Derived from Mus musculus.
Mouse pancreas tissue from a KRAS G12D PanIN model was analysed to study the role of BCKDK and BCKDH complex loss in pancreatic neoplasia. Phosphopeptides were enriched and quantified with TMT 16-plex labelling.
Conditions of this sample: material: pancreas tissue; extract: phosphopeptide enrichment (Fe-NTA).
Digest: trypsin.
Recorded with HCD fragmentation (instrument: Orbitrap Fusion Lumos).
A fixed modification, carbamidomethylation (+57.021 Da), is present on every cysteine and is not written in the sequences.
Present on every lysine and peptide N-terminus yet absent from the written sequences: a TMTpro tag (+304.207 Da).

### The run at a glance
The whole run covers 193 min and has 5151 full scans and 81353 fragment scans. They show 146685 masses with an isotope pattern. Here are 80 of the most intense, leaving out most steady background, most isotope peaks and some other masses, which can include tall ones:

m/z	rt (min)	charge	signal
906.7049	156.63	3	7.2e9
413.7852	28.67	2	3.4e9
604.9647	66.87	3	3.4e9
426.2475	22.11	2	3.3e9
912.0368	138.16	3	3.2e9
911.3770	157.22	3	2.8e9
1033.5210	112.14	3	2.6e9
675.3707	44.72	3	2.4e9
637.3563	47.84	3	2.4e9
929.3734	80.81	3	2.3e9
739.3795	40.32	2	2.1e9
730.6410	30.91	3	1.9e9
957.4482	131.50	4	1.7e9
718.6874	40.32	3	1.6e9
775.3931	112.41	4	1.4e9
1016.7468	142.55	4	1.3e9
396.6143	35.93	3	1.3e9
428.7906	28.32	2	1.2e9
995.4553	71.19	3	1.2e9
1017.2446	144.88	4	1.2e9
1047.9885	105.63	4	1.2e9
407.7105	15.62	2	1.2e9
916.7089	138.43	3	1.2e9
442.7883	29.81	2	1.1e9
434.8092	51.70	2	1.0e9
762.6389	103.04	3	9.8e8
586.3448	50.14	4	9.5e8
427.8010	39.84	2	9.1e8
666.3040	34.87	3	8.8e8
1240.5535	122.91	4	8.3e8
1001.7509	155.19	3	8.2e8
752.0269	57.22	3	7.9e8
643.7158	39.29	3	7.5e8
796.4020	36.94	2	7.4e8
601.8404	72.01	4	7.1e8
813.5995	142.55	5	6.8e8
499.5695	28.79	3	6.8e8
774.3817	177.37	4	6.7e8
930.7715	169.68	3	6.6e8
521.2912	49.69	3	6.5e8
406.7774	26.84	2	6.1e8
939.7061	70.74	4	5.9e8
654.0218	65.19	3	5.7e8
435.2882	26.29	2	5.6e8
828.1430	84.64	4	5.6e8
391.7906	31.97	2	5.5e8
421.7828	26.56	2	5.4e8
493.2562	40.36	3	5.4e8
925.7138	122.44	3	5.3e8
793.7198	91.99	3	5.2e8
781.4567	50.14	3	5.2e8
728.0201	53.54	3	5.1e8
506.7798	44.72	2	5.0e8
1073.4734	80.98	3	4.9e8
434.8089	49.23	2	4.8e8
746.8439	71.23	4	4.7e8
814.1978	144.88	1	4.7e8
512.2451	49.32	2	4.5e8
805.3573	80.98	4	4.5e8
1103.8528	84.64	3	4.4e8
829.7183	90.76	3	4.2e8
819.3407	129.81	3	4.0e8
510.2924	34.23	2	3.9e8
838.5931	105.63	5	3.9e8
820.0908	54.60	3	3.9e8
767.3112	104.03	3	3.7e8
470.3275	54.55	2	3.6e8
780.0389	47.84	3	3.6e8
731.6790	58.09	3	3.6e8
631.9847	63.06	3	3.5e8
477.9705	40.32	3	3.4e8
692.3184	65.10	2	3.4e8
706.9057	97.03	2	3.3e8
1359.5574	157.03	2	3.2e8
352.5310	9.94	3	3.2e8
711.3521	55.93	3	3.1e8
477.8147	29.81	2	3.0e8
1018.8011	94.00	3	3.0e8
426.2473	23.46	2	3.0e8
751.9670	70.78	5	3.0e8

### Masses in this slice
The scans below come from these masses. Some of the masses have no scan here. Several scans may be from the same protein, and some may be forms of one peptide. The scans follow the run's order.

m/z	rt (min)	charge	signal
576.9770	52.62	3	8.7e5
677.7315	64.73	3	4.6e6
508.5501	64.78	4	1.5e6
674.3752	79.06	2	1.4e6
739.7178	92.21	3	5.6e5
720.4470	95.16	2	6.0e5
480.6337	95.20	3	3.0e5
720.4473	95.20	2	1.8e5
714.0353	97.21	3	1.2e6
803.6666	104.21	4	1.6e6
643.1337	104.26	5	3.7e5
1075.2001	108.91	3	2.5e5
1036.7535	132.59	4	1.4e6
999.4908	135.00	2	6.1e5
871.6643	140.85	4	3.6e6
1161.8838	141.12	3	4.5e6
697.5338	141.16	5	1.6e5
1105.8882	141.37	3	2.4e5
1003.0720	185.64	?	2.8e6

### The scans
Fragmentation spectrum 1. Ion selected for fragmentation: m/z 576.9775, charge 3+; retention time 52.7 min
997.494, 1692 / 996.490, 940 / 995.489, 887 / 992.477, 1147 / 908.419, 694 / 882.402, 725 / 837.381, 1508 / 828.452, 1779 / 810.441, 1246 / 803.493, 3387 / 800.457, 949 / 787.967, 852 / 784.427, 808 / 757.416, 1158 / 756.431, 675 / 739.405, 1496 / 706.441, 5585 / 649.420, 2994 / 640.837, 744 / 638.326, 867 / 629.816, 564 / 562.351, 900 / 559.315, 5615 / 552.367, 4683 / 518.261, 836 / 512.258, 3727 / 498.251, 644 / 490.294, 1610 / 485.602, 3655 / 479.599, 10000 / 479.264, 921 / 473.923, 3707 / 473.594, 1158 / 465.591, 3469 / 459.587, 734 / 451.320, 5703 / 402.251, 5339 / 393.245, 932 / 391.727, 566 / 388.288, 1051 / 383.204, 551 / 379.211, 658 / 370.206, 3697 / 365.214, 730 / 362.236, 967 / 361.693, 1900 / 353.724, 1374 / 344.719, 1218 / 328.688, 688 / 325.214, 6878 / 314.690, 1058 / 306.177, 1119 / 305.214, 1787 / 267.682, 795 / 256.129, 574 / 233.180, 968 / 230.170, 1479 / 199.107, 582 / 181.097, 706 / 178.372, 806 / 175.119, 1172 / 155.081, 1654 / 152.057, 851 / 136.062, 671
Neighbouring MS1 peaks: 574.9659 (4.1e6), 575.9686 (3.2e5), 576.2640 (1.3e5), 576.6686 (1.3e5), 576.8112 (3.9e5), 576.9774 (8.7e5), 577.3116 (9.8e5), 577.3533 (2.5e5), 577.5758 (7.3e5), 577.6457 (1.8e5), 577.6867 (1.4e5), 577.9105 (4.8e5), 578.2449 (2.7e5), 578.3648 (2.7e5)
Peaks accounted for:
- internal PG, 155.081
- internal PT-H2O, 181.097
- internal PT, 199.107
- internal GPT, 256.129
- y2-H2O++, 267.682
- whole tag, 305.214
- y3++, 325.214
- y4-H2O++, 344.719
- y4++, 353.724
- b1, 362.236
- y5-H2O++, 393.245
- y5++, 402.251
- y1, 451.320
- b2, 490.294
- y2, 552.367
- b3-H3PO4, 559.315
- y3, 649.420
- y4, 706.441
- b5-H3PO4, 757.416
- y5, 803.493
- b6-H3PO4, 828.452
- b5-H2O, 837.381
- b6-H2O, 908.419
First choice: GQS(+79.97)PTAPGPTK - 0.99
From: Microtubule-associated protein 6 (Map6, Q7TSJ2)

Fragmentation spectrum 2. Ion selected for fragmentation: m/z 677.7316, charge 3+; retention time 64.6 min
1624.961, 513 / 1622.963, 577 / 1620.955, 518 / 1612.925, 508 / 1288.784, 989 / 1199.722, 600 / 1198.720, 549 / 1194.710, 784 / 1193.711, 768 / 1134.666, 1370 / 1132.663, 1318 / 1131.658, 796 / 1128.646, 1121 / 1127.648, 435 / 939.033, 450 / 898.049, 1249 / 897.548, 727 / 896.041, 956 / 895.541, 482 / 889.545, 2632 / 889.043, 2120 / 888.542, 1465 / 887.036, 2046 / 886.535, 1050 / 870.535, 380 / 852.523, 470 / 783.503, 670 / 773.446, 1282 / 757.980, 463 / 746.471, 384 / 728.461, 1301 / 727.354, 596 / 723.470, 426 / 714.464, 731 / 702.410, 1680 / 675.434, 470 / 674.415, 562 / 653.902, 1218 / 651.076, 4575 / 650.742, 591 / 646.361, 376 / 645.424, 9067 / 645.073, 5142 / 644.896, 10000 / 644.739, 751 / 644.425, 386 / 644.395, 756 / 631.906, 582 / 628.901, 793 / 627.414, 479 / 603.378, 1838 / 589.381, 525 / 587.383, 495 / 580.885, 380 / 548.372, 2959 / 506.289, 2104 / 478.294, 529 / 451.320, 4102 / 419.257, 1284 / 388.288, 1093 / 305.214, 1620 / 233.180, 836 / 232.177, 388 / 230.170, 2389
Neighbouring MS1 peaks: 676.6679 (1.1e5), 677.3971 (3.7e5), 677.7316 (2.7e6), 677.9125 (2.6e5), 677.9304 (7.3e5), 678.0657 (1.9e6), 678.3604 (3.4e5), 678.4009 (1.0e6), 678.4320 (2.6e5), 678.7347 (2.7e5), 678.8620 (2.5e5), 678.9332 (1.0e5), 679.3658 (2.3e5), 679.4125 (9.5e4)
Peaks accounted for:
- whole tag, 305.214
- b1, 419.257
- y1, 451.320
- a2, 478.294
- b2, 506.289
- y2, 548.372
- y5-H3PO4++, 580.885
- b6++, 603.378
- y3-H2O, 627.414
- b7-H3PO4++, 644.896
- precursor-H3PO4+++, 645.073
- y3, 645.424
- a4, 674.415
- b4, 702.410
- y8-H3PO4++, 714.464
- y4-H3PO4, 728.461
- y9-H3PO4++, 757.980
- b5, 773.446
- b7-H3PO4, 1288.784
- y9, 1612.925
First choice: NSPVAKT(+79.97)PPK - 0.99
From: Eukaryotic translation initiation factor 4E-binding protein 1 (Eif4ebp1, Q60876)

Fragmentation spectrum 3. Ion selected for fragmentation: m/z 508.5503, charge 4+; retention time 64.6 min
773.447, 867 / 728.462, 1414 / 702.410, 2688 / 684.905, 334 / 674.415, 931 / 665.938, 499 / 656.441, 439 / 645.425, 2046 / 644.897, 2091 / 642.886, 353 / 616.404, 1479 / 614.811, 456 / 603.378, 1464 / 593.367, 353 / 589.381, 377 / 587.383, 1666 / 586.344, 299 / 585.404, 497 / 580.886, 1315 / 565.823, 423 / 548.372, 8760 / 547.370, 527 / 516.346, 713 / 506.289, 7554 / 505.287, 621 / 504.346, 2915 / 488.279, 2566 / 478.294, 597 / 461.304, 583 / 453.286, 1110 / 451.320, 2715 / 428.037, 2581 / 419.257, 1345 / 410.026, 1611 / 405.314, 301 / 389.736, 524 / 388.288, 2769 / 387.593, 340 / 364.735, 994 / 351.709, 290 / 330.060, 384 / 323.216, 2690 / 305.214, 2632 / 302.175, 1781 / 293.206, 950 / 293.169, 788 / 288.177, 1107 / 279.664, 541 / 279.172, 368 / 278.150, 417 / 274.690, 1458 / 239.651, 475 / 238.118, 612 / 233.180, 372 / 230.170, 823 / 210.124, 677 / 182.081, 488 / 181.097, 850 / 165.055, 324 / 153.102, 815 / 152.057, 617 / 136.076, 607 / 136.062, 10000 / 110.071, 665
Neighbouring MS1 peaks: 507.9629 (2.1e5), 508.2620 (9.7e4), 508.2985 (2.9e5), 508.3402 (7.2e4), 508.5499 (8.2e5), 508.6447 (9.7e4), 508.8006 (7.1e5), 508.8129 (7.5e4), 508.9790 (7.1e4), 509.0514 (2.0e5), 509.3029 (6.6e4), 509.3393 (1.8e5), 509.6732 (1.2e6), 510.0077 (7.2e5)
The same neutral mass as scan 2, in a different charge state and at about the same time. Shared peaks include that scan's b1, b2, b4, b5, b6++, y1, y2 and y3.
Peaks accounted for:
- y2++, 274.690
- whole tag, 305.214
- y3++, 323.216
- y4-H3PO4++, 364.735
- b1, 419.257
- y1, 451.320
- a2, 478.294
- b2-H2O, 488.279
- internal AK, 504.346
- b2, 506.289
- y2, 548.372
- y5-H3PO4++, 580.886
- b6++, 603.378
- y6-H3PO4++, 616.404
- b7-H3PO4++, 644.897
- y3, 645.425
- y7-H3PO4++, 665.938
- a4, 674.415
- b4, 702.410
- y4-H3PO4, 728.462
- b5, 773.447
First choice: NSPVAKT(+79.97)PPK - 0.99
From: Eukaryotic translation initiation factor 4E-binding protein 1 (Eif4ebp1, Q60876)

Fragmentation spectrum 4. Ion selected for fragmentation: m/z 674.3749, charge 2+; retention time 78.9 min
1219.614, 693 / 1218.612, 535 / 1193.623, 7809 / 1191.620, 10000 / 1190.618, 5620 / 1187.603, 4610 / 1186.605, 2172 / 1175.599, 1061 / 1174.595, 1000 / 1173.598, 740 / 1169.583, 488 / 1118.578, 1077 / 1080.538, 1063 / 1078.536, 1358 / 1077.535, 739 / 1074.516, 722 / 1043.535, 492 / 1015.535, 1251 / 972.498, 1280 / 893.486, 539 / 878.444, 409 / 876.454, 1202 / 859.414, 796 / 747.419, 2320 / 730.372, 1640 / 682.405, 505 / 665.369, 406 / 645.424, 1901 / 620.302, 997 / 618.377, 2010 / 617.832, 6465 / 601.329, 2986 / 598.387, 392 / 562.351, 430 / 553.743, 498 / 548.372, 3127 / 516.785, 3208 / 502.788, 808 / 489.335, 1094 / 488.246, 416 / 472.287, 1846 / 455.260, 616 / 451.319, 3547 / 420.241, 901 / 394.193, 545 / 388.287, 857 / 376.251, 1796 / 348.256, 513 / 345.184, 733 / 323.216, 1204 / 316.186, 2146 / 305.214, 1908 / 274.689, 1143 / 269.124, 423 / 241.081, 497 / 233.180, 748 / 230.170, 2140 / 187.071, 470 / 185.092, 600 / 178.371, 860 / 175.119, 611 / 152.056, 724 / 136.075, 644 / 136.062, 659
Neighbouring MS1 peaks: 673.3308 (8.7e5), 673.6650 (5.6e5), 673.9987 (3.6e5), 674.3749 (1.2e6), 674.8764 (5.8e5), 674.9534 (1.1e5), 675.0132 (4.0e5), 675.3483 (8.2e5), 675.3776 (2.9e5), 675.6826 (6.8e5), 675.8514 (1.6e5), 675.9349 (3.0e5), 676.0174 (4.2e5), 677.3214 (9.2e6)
Peaks accounted for:
- whole tag, 305.214
- y3, 316.186
- a1, 348.256
- b1, 376.251
- y4-NH3, 455.260
- y4, 472.287
- b2, 489.335
- b6++, 516.785
- y5, 601.329
- b3, 618.377
- precursor-H2O++, 665.369
- y6, 730.372
- b4, 747.419
- y7, 859.414
- b5, 876.454
- y8, 972.498
- b6-NH3, 1015.535
First choice: ALEEERPSL - 0.99
From: Ribonuclease inhibitor (Rnh1, Q91VI7)

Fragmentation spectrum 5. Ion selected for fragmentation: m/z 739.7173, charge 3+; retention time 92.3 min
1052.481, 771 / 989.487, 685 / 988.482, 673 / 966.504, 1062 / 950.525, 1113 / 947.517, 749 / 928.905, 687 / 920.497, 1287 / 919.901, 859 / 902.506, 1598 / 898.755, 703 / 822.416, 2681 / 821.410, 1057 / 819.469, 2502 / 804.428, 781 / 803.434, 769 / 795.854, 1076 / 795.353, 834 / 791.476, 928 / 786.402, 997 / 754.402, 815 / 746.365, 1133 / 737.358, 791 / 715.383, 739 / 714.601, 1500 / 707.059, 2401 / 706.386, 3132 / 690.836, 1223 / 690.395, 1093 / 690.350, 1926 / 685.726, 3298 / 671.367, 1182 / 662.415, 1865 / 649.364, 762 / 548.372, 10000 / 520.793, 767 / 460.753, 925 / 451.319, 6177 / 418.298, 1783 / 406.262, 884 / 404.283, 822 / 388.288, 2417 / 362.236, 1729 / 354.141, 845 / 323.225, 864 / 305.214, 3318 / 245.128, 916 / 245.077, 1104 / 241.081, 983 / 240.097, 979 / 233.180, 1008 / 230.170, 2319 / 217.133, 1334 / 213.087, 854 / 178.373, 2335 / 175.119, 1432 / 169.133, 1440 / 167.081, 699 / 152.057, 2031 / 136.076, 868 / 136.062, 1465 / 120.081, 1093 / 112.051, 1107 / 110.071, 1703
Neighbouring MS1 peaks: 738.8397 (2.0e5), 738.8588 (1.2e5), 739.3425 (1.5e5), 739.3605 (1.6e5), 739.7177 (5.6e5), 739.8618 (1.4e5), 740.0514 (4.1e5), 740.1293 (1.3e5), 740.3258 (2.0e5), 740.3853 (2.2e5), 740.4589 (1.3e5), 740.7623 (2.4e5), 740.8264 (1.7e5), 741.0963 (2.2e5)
Peaks accounted for:
- Imm-H, 110.071
- whole tag, 305.214
- b1, 418.298
- y1, 451.319
- y7-H3PO4++, 520.793
- y2, 548.372
- b3, 649.364
- y3, 662.415
- y9-H2O++, 690.836
- b4, 706.386
- precursor-H3PO4+++, 707.059
- b12-H3PO4++, 786.402
- a5, 791.476
- b5, 819.469
- b6-CH4SO, 902.506
- b6, 966.504
First choice: LCAGIM(+15.99)ITAS(+79.97)HNPK - 0.65; alternatively LCAGIM(+15.99)IT(+79.97)ASHNPK - 0.30
From: Phosphopentomutase (Pgm2, Q7TSV4)

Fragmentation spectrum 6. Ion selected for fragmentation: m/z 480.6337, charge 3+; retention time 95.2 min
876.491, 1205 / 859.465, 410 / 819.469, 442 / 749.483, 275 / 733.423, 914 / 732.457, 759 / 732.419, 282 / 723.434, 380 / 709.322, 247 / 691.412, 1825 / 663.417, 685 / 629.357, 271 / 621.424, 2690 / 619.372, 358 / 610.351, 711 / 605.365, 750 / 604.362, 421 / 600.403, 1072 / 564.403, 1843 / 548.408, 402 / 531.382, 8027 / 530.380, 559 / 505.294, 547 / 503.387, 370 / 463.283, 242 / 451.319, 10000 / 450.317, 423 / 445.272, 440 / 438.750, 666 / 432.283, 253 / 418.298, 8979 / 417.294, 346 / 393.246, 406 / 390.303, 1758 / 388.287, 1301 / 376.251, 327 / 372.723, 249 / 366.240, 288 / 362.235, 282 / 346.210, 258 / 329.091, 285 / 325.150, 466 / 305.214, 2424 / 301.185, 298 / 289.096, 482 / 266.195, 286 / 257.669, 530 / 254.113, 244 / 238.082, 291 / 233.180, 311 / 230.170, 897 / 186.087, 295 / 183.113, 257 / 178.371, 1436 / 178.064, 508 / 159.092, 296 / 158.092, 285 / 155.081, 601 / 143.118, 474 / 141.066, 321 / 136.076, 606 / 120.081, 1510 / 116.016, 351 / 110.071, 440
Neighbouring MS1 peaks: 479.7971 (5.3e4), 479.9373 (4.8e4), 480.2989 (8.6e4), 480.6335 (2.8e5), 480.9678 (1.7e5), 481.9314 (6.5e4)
Peaks accounted for:
- internal QG-CO, 158.092
- internal QG, 186.087
- internal CQ, 289.096
- whole tag, 305.214
- a1, 390.303
- b1, 418.298
- y1, 451.319
- a2, 503.387
- b2, 531.382
- y2, 564.403
- y3, 621.424
- a3, 663.417
- b3, 691.412
- y4-NH3, 732.457
- y4, 749.483
- b4, 819.469
- b5-NH3, 859.465
- b5, 876.491
First choice: ILCQGLK - 0.98
From: Ribonuclease inhibitor (Rnh1, Q91VI7) (or a close relative)

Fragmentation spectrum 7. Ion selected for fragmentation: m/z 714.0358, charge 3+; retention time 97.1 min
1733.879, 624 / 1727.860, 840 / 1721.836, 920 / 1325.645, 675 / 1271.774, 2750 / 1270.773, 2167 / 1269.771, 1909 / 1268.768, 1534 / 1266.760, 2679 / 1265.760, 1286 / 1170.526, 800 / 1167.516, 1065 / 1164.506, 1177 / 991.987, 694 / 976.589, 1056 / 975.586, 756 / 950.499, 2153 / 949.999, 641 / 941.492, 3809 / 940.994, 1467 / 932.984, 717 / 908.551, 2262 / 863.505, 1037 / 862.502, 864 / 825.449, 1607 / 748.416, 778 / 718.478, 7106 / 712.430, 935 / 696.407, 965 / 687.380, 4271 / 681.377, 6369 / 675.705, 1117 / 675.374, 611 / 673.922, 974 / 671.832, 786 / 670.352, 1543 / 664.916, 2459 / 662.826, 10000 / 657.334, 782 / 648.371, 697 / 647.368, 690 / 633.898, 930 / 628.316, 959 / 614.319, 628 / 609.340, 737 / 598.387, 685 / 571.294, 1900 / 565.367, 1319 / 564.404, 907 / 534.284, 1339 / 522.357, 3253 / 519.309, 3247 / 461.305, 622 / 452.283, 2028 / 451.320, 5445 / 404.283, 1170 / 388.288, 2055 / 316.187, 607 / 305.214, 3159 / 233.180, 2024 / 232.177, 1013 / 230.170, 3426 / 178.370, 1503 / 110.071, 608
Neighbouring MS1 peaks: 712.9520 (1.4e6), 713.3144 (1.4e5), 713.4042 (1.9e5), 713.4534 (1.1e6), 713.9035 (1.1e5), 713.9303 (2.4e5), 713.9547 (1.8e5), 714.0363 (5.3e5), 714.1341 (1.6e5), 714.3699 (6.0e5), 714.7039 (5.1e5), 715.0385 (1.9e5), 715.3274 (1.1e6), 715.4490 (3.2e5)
Peaks accounted for:
- whole tag, 305.214
- y1, 451.320
- b1, 452.283
- y2, 522.357
- b2, 565.367
- b6++, 571.294
- y8-H3PO4++, 609.340
- b7++, 628.316
- b8-H3PO4++, 662.826
- precursor-H3PO4+++, 681.377
- b3, 696.407
- y4, 718.478
- b4, 825.449
First choice: FLMECRNS(+79.97)PVAK - 0.99
From: Eukaryotic translation initiation factor 4E-binding protein 1 (Eif4ebp1, Q60876)

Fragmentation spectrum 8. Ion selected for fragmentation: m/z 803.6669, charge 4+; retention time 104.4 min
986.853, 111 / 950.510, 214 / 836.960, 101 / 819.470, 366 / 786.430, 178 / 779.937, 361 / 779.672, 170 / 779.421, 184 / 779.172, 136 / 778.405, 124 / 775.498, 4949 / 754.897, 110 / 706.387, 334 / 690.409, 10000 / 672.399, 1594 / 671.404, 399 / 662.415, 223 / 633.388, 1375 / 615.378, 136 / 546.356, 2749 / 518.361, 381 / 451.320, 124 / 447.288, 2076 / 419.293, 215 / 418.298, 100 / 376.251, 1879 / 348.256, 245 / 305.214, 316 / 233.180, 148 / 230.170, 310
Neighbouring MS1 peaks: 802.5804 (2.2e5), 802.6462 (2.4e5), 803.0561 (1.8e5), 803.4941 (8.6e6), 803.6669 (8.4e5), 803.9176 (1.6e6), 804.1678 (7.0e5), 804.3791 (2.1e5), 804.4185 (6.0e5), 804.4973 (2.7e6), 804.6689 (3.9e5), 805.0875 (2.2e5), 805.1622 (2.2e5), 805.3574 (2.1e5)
Peaks accounted for:
- whole tag, 305.214
- b1, 418.298
- y1, 451.320
- y3, 671.404
- b4, 706.387
- b12-H3PO4++, 778.405
- precursor-H3PO4++++, 779.172
- precursor-H3PO4++++ isotope, 779.421
- precursor-H3PO4++++ 2nd isotope, 779.672
- y8++, 779.937
- y4, 786.430
- b5, 819.470
- y9++, 836.960
- b6, 950.510
First choice: LCAGIMITAS(+79.97)HNPKQDN(+0.98)GYK - 0.85
From: Phosphopentomutase (Pgm2, Q7TSV4)

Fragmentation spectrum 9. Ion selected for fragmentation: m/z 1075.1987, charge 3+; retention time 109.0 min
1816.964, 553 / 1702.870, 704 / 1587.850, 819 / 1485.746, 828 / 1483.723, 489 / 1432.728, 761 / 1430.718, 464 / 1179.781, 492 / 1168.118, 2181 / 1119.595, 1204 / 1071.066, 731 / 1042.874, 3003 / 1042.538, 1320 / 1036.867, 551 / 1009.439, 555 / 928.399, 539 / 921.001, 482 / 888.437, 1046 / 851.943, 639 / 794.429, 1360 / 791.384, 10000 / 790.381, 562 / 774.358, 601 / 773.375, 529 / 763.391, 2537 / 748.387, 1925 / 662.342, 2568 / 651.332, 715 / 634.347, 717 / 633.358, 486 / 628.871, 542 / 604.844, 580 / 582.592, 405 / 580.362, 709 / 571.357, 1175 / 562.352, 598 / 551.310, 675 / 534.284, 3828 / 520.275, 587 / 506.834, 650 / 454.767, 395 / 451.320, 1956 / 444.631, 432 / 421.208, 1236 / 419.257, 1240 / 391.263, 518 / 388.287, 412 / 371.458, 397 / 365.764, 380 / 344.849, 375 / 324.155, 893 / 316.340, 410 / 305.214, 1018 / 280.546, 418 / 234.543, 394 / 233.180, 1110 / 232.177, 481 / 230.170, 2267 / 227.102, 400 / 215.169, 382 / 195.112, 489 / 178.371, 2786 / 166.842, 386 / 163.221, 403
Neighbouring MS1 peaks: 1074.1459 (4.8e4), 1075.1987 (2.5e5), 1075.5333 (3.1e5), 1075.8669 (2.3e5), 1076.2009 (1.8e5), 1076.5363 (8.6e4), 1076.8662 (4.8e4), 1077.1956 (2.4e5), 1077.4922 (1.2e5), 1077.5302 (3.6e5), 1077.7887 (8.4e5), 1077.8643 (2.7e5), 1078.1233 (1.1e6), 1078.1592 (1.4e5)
Peaks accounted for:
- internal PP, 195.112
- internal EP, 227.102
- whole tag, 305.214
- internal EPP, 324.155
- a1, 391.263
- b1, 419.257
- internal EPPP, 421.208
- y1, 451.320
- y3++, 506.834
- internal PPPEV, 520.275
- b2, 534.284
- y2-H2O, 562.352
- y4++, 571.357
- y2, 580.362
- y5++, 628.871
- internal PPPEVL, 633.358
- a3, 634.347
- internal PPEVLD, 651.332
- b3, 662.342
- a4, 763.391
- b4-H2O, 773.375
- b4-NH3, 774.358
- b4, 791.384
- y8-H3PO4++, 794.429
- y9-H3PO4++, 851.943
- b5, 888.437
- precursor-H3PO4+++, 1042.538
- precursor-H3PO4+++ isotope, 1042.874
- y13-H3PO4++, 1071.066
- y14-H3PO4++, 1119.595
- y15-H3PO4++, 1168.118
- y8-H3PO4, 1587.850
- y9-H3PO4, 1702.870
First choice: NDQEPPPEVLDFS(+79.97)DDEKEK - 0.99
From: H/ACA ribonucleoprotein complex non-core subunit NAF1 (Naf1, Q3UMQ8)

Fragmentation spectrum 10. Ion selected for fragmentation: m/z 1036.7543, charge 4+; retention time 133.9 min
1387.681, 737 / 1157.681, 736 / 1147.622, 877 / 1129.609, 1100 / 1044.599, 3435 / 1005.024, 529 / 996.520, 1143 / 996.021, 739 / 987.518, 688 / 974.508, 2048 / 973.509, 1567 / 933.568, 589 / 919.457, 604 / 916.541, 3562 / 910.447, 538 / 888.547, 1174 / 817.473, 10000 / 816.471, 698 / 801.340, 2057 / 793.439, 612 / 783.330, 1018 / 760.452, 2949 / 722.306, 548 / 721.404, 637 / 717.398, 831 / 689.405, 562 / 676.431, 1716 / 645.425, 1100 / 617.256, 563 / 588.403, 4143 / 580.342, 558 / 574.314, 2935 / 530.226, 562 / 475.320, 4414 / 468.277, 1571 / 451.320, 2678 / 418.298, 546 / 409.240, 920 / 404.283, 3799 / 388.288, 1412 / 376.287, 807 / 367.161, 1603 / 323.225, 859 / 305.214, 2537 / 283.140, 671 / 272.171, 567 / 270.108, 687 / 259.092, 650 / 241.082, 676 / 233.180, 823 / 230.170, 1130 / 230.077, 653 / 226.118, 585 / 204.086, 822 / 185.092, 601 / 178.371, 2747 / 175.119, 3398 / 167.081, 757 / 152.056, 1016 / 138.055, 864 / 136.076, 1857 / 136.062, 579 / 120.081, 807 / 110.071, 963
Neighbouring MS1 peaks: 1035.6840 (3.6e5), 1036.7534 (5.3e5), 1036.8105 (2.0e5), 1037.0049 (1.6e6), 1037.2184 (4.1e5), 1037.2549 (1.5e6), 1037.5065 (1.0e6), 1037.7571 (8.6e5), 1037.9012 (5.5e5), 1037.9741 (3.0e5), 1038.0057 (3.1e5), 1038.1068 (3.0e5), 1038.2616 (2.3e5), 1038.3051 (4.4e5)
Peaks accounted for:
- Imm-F, 120.081
- Imm-Y, 136.076
- y1, 175.119
- internal GDG, 230.077
- internal PGD, 270.108
- whole tag, 305.214
- internal PPGD, 367.161
- a1, 376.287
- b1, 404.283
- y6-H2O++, 409.240
- b2, 475.320
- internal PPGDY, 530.226
- y10++, 574.314
- b3, 588.403
- b4, 645.425
- b5, 760.452
- b6, 817.473
- a7, 888.547
- b7, 916.541
- y19-H2O++, 996.021
- y19-NH3++, 996.520
- y19++, 1005.024
- b8, 1044.599
- y10-H2O, 1129.609
- y10, 1147.622
- b9, 1157.681
First choice: VALGDGVQLPPGDYS(+79.97)TT(+79.97)PGGTLFSTTPGGTRIIYDR - 0.15; alternatively VALGDGVQLPPGDYSTT(+79.97)PGGTLFSTT(+79.97)PGGTRIIYDR - 0.10; alternatively VALGDGVQLPPGDYSTT(+79.97)PGGTLFS(+79.97)TTPGGTRIIYDR - 0.10; alternatively VALGDGVQLPPGDYST(+79.97)T(+79.97)PGGTLFSTTPGGTRIIYDR - 0.05
From: Eukaryotic translation initiation factor 4E-binding protein 1 (Eif4ebp1, Q60876), if the peptide is right

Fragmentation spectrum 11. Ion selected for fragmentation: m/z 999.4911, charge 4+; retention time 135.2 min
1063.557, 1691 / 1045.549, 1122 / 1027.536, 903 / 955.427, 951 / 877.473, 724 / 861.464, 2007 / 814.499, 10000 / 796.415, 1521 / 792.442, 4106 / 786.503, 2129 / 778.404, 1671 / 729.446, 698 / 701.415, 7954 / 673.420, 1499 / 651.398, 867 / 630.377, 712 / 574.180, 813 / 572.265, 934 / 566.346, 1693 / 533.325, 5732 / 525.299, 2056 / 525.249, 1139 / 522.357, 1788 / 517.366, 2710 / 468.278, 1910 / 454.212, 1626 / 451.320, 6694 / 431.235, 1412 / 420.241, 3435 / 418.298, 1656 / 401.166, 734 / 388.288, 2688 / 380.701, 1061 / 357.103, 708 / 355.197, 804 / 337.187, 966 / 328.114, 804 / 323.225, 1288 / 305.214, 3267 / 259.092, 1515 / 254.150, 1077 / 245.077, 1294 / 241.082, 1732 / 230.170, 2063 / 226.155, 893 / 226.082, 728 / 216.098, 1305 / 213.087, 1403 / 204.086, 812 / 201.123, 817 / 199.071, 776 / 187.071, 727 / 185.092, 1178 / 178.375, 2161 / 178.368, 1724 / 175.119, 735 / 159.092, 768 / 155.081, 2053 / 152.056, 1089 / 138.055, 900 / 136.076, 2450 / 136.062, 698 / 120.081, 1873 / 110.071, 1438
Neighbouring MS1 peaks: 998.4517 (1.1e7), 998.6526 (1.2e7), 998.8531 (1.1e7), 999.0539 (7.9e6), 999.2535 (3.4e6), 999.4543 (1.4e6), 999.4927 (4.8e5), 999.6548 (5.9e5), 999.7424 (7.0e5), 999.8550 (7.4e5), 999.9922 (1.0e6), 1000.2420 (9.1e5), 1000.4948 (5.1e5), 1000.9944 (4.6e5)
Peaks accounted for:
- internal PGV, 254.150
- whole tag, 305.214
- internal PGVT, 355.197
- internal PTSD, 401.166
- b1, 420.241
- y5-H3PO4++, 431.235
- y1, 451.320
- internal PPMQ, 454.212
- internal PPMQA, 525.249
- b2, 533.325
- y2, 566.346
- y7++, 572.265
- b3, 630.377
- a4, 673.420
- b4, 701.415
- a5, 786.503
- y4, 792.442
- b5, 814.499
- y5-H3PO4, 861.464
- y7-H3PO4, 1045.549
First choice: DLPAIPGVTSPTSDEPPMQASQSQLPSS(+79.97)PEDK - 0.70; alternatively DLPAIPGVTS(+79.97)PTSDEPPMQASQSQLPSSPEDK - 0.10
From: Eukaryotic translation initiation factor 4E-binding protein 1 (Eif4ebp1, Q60876)

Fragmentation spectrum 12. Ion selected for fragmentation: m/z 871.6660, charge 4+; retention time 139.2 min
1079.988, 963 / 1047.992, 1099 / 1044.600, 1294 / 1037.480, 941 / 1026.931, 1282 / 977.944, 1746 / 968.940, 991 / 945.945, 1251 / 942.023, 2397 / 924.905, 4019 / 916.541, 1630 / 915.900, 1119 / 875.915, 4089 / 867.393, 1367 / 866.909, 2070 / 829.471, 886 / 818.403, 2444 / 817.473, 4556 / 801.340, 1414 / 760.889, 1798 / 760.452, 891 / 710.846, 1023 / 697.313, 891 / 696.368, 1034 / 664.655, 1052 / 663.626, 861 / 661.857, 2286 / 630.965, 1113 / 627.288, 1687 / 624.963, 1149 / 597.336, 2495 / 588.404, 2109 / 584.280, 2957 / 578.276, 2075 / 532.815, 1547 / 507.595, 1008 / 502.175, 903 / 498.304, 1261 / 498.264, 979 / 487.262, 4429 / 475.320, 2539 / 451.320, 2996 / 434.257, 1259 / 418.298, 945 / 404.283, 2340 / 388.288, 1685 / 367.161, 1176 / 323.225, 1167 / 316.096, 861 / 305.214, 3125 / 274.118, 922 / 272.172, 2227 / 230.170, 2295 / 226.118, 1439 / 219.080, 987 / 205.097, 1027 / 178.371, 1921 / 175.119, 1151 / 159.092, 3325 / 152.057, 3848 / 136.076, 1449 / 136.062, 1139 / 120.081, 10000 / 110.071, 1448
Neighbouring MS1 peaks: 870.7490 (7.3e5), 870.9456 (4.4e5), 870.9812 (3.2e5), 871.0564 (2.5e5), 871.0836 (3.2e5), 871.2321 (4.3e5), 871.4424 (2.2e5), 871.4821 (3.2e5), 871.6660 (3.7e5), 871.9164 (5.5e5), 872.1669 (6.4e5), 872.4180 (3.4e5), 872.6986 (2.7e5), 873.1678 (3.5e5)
Peaks accounted for:
- Imm-F, 120.081
- Imm-Y, 136.076
- y1, 175.119
- whole tag, 305.214
- internal PPGD, 367.161
- b1, 404.283
- b2, 475.320
- y5, 487.262
- b3, 588.404
- b5, 760.452
- b6, 817.473
- b7, 916.541
- b8, 1044.600
First choice: VALGDGVQLPPGDYSTTPGGTLFS(+79.97)TT(+79.97)PGGTR - 0.15; alternatively VALGDGVQLPPGDYS(+79.97)TT(+79.97)PGGTLFSTTPGGTR - 0.10; alternatively VALGDGVQLPPGDYST(+79.97)T(+79.97)PGGTLFSTTPGGTR - 0.05; alternatively VALGDGVQLPPGDYSTT(+79.97)PGGTLFS(+79.97)TTPGGTR - 0.05
From: Eukaryotic translation initiation factor 4E-binding protein 1 (Eif4ebp1, Q60876), if the peptide is right

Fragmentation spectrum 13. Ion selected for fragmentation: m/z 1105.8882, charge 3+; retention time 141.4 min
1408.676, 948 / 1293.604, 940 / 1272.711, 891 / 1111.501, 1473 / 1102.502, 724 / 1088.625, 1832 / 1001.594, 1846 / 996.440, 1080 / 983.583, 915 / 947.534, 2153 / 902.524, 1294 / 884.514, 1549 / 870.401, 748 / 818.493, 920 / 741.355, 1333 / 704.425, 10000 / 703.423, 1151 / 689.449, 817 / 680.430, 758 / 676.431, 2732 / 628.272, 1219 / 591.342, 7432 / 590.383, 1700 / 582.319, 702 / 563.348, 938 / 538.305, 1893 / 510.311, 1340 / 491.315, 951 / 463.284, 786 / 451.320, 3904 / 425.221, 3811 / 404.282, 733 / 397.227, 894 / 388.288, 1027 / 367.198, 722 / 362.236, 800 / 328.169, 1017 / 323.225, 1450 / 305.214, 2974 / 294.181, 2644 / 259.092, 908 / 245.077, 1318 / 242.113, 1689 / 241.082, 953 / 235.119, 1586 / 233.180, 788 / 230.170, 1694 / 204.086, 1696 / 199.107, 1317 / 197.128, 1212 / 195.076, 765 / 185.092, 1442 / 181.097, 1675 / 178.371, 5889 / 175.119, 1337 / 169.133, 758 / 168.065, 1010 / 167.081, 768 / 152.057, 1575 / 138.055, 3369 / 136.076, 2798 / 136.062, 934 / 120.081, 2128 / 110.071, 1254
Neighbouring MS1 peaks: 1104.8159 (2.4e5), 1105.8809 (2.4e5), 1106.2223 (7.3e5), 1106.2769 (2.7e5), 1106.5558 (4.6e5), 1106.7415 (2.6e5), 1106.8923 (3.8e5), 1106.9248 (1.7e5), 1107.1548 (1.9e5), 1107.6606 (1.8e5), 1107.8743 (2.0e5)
Peaks accounted for:
- Imm-H, 110.071
- Imm-Y, 136.076
- y2-H3PO4, 185.092
- y3-H3PO4, 242.113
- internal PPV, 294.181
- whole tag, 305.214
- internal PVM, 328.169
- b1, 362.236
- internal PPVM, 425.221
- b2, 463.284
- internal PPVMI, 538.305
- a3, 563.348
- b3, 591.342
- internal PHTEY, 628.272
- a4, 676.431
- b4, 704.425
- internal PHTEYI, 741.355
- b6-H2O, 884.514
- b6, 902.524
- b7-H2O, 983.583
- b7, 1001.594
- b8, 1088.625
- y10-H3PO4, 1111.501
- b10, 1272.711
- y13-H3PO4, 1408.676
First choice: GTQLPTVSPSPPVMIPTVPHTEYIEGS(+79.97)P - 0.85
From: Microtubule-associated protein 6 (Map6, Q7TSJ2)

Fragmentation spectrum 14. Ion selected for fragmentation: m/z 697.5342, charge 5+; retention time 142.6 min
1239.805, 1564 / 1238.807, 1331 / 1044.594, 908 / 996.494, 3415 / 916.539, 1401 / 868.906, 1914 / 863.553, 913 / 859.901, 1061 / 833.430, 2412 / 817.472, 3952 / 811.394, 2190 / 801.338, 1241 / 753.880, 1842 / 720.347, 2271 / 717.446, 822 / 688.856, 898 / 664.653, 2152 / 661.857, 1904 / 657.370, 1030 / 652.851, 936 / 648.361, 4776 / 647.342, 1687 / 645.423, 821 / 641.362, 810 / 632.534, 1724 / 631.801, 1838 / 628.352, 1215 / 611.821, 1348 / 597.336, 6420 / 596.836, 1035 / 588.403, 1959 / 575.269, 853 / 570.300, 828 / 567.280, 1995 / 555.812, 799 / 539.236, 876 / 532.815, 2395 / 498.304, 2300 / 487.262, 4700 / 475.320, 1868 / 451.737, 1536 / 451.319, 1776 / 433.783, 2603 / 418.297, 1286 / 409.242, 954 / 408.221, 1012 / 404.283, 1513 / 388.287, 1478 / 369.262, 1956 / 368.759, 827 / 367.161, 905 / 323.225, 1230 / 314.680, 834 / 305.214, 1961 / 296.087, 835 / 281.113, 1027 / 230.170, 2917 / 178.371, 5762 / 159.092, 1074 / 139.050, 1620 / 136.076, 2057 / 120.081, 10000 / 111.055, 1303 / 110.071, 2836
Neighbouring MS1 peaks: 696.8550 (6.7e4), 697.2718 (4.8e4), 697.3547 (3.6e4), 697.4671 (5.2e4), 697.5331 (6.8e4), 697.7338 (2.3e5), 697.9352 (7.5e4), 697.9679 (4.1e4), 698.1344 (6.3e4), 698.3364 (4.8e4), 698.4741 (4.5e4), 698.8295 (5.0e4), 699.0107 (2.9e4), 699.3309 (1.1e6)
Peaks accounted for:
- Imm-F, 120.081
- Imm-Y, 136.076
- whole tag, 305.214
- internal PPGD, 367.161
- b1, 404.283
- b2, 475.320
- y5, 487.262
- y6-H3PO4, 570.300
- b3, 588.403
- b4, 645.423
- b6, 817.472
- b7, 916.539
- b8, 1044.594
First choice: VALGDGVQLPPGDYSTTPGGTLFS(+79.97)TT(+79.97)PGGTR - 0.35; alternatively VALGDGVQLPPGDYSTTPGGTLFST(+79.97)T(+79.97)PGGTR - 0.15; alternatively VALGDGVQLPPGDYSTT(+79.97)PGGTLFSTT(+79.97)PGGTR - 0.10
From: Eukaryotic translation initiation factor 4E-binding protein 1 (Eif4ebp1, Q60876), if the peptide is right

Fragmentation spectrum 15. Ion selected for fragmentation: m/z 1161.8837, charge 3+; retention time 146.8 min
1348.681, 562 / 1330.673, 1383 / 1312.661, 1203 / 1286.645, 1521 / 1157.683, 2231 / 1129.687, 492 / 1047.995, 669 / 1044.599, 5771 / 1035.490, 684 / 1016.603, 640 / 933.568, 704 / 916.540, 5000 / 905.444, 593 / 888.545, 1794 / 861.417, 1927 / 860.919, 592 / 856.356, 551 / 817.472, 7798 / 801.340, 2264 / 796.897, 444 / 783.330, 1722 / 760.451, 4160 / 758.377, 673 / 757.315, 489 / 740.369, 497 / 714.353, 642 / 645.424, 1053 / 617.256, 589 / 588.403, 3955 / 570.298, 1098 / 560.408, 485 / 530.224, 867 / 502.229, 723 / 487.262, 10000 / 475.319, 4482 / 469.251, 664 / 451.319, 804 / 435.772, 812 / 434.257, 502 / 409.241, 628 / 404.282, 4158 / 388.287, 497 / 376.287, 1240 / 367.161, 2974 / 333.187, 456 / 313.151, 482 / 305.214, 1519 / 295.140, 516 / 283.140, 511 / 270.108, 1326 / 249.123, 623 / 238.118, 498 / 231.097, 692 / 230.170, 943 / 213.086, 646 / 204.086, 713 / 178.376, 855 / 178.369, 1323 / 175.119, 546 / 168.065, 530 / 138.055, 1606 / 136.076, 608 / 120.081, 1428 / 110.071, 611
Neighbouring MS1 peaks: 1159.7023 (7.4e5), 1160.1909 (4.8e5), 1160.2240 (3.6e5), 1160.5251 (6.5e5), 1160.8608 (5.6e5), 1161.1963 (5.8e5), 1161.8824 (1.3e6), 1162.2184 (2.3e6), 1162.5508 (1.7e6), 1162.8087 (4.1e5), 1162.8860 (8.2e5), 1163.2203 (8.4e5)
Peaks accounted for:
- Imm-F, 120.081
- Imm-Y, 136.076
- y1, 175.119
- internal PGD, 270.108
- whole tag, 305.214
- internal PGGT, 313.151
- y3, 333.187
- internal PPGD, 367.161
- a1, 376.287
- b1, 404.282
- y5-H2O, 469.251
- b2, 475.319
- y5, 487.262
- internal PPGDY, 530.224
- a3, 560.408
- y6-H3PO4, 570.298
- b3, 588.403
- internal PPGDYS, 617.256
- b4, 645.424
- y8-H3PO4, 758.377
- b5, 760.451
- b6, 817.472
- y8, 856.356
- a7, 888.545
- y9-H3PO4, 905.444
- b7, 916.540
- a8, 1016.603
- b8, 1044.599
- a9, 1129.687
- b9, 1157.683
- y14-H3PO4, 1330.673
First choice: VALGDGVQLPPGDYSTT(+79.97)PGGTLFSTT(+79.97)PGGTR - 0.40; alternatively VALGDGVQLPPGDY(+79.97)STTPGGTLFSTT(+79.97)PGGTR - 0.20; alternatively VALGDGVQLPPGDYS(+79.97)TTPGGTLFSTT(+79.97)PGGTR - 0.20; alternatively VALGDGVQLPPGDYST(+79.97)TPGGTLFSTT(+79.97)PGGTR - 0.10
From: Eukaryotic translation initiation factor 4E-binding protein 1 (Eif4ebp1, Q60876)

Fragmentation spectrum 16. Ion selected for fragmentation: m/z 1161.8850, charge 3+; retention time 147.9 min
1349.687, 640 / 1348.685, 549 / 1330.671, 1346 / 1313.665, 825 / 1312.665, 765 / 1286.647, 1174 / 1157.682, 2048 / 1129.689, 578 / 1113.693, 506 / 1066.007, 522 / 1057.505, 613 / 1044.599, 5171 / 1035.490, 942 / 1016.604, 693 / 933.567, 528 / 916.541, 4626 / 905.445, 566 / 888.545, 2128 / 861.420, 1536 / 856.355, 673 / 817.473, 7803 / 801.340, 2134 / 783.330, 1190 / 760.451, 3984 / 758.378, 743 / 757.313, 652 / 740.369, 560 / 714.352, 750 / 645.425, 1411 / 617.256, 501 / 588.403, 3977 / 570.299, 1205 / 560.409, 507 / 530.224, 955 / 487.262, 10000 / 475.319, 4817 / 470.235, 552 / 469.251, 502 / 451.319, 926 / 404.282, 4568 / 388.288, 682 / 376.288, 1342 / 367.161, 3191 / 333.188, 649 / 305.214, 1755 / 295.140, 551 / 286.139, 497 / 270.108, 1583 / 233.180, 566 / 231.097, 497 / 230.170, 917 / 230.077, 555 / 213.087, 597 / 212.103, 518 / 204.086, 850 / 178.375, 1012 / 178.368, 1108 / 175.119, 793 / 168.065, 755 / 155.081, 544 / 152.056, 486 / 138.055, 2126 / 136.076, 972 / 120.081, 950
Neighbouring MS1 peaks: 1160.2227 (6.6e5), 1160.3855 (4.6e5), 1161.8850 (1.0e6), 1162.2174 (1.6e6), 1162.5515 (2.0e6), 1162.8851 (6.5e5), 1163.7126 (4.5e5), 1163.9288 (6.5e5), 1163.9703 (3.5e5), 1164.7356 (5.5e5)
Peaks accounted for:
- Imm-F, 120.081
- Imm-Y, 136.076
- internal PG, 155.081
- y1, 175.119
- internal PGG, 212.103
- internal GDG, 230.077
- internal PGD, 270.108
- internal LGD, 286.139
- whole tag, 305.214
- y3, 333.188
- internal PPGD, 367.161
- a1, 376.288
- b1, 404.282
- y5-H2O, 469.251
- y5-NH3, 470.235
- b2, 475.319
- y5, 487.262
- internal PPGDY, 530.224
- a3, 560.409
- y6-H3PO4, 570.299
- b3, 588.403
- internal PPGDYS, 617.256
- b4, 645.425
- y8-H3PO4, 758.378
- b5, 760.451
- b6, 817.473
- y8, 856.355
- a7, 888.545
- y9-H3PO4, 905.445
- b7, 916.541
- a8, 1016.604
- b8, 1044.599
- a9, 1129.689
- b9, 1157.682
- y14-H3PO4, 1330.671
First choice: VALGDGVQLPPGDYSTT(+79.97)PGGTLFSTT(+79.97)PGGTR - 0.40; alternatively VALGDGVQLPPGDYS(+79.97)TTPGGTLFSTT(+79.97)PGGTR - 0.20; alternatively VALGDGVQLPPGDY(+79.97)STTPGGTLFSTT(+79.97)PGGTR - 0.20; alternatively VALGDGVQLPPGDYST(+79.97)TPGGTLFSTT(+79.97)PGGTR - 0.10
From: Eukaryotic translation initiation factor 4E-binding protein 1 (Eif4ebp1, Q60876)

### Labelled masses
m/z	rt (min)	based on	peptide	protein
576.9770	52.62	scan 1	GQS(+79.97)PTAPGPTK	Map6
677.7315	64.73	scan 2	NSPVAKT(+79.97)PPK	Eif4ebp1
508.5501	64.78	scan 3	NSPVAKT(+79.97)PPK	Eif4ebp1
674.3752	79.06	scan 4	ALEEERPSL	Rnh1
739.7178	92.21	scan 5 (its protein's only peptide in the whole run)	LCAGIM(+15.99)ITAS(+79.97)HNPK (site uncertain)	Pgm2 (rests on one peptide)
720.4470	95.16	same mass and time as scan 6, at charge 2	ILCQGLK	Rnh1 (or a close relative)
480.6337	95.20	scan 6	ILCQGLK	Rnh1 (or a close relative)
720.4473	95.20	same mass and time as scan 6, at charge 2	ILCQGLK	Rnh1 (or a close relative)
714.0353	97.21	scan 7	FLMECRNS(+79.97)PVAK	Eif4ebp1
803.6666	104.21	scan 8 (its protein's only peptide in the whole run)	LCAGIMITAS(+79.97)HNPKQDN(+0.98)GYK	Pgm2 (rests on one peptide)
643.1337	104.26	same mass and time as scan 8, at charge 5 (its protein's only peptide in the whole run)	LCAGIMITAS(+79.97)HNPKQDN(+0.98)GYK	Pgm2 (rests on one peptide)
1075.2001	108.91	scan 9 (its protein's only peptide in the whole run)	NDQEPPPEVLDFS(+79.97)DDEKEK	Naf1 (rests on one peptide)
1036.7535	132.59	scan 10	VALGDGVQLPPGDYS(+79.97)TT(+79.97)PGGTLFSTTPGGTRIIYDR (only a guess)	Eif4ebp1, if the peptide is right
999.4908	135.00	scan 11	DLPAIPGVTSPTSDEPPMQASQSQLPSS(+79.97)PEDK (site uncertain)	Eif4ebp1
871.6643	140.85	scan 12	VALGDGVQLPPGDYSTTPGGTLFS(+79.97)TT(+79.97)PGGTR (only a guess)	Eif4ebp1, if the peptide is right
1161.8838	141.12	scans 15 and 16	VALGDGVQLPPGDYSTT(+79.97)PGGTLFSTT(+79.97)PGGTR (site uncertain)	Eif4ebp1
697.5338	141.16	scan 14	VALGDGVQLPPGDYSTTPGGTLFS(+79.97)TT(+79.97)PGGTR (only a guess)	Eif4ebp1, if the peptide is right
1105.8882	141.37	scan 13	GTQLPTVSPSPPVMIPTVPHTEYIEGS(+79.97)P	Map6
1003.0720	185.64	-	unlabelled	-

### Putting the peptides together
- Scans 1 and 13: 2 peptides of Microtubule-associated protein 6 (Map6, Q7TSJ2). These scans cover residues 630-640 and 879-906 of its 906 residues.
- Scans 2, 3, 7, 11, 15 and 16: 4 peptides of Eukaryotic translation initiation factor 4E-binding protein 1 (Eif4ebp1, Q60876). These scans cover residues 20-50 and 57-104 of its 117 residues. Scans 10, 12 and 14 may belong here too.
- Scans 4 and 6: 2 peptides of Ribonuclease inhibitor (Rnh1, Q91VI7). These scans cover residues 184-190 and 444-452 of its 456 residues. 1 of the peptides could also come from a close relative.
- Scans 5 and 8: 2 peptides of Phosphopentomutase (Pgm2, Q7TSV4). These scans cover residues 164-183 of its 620 residues.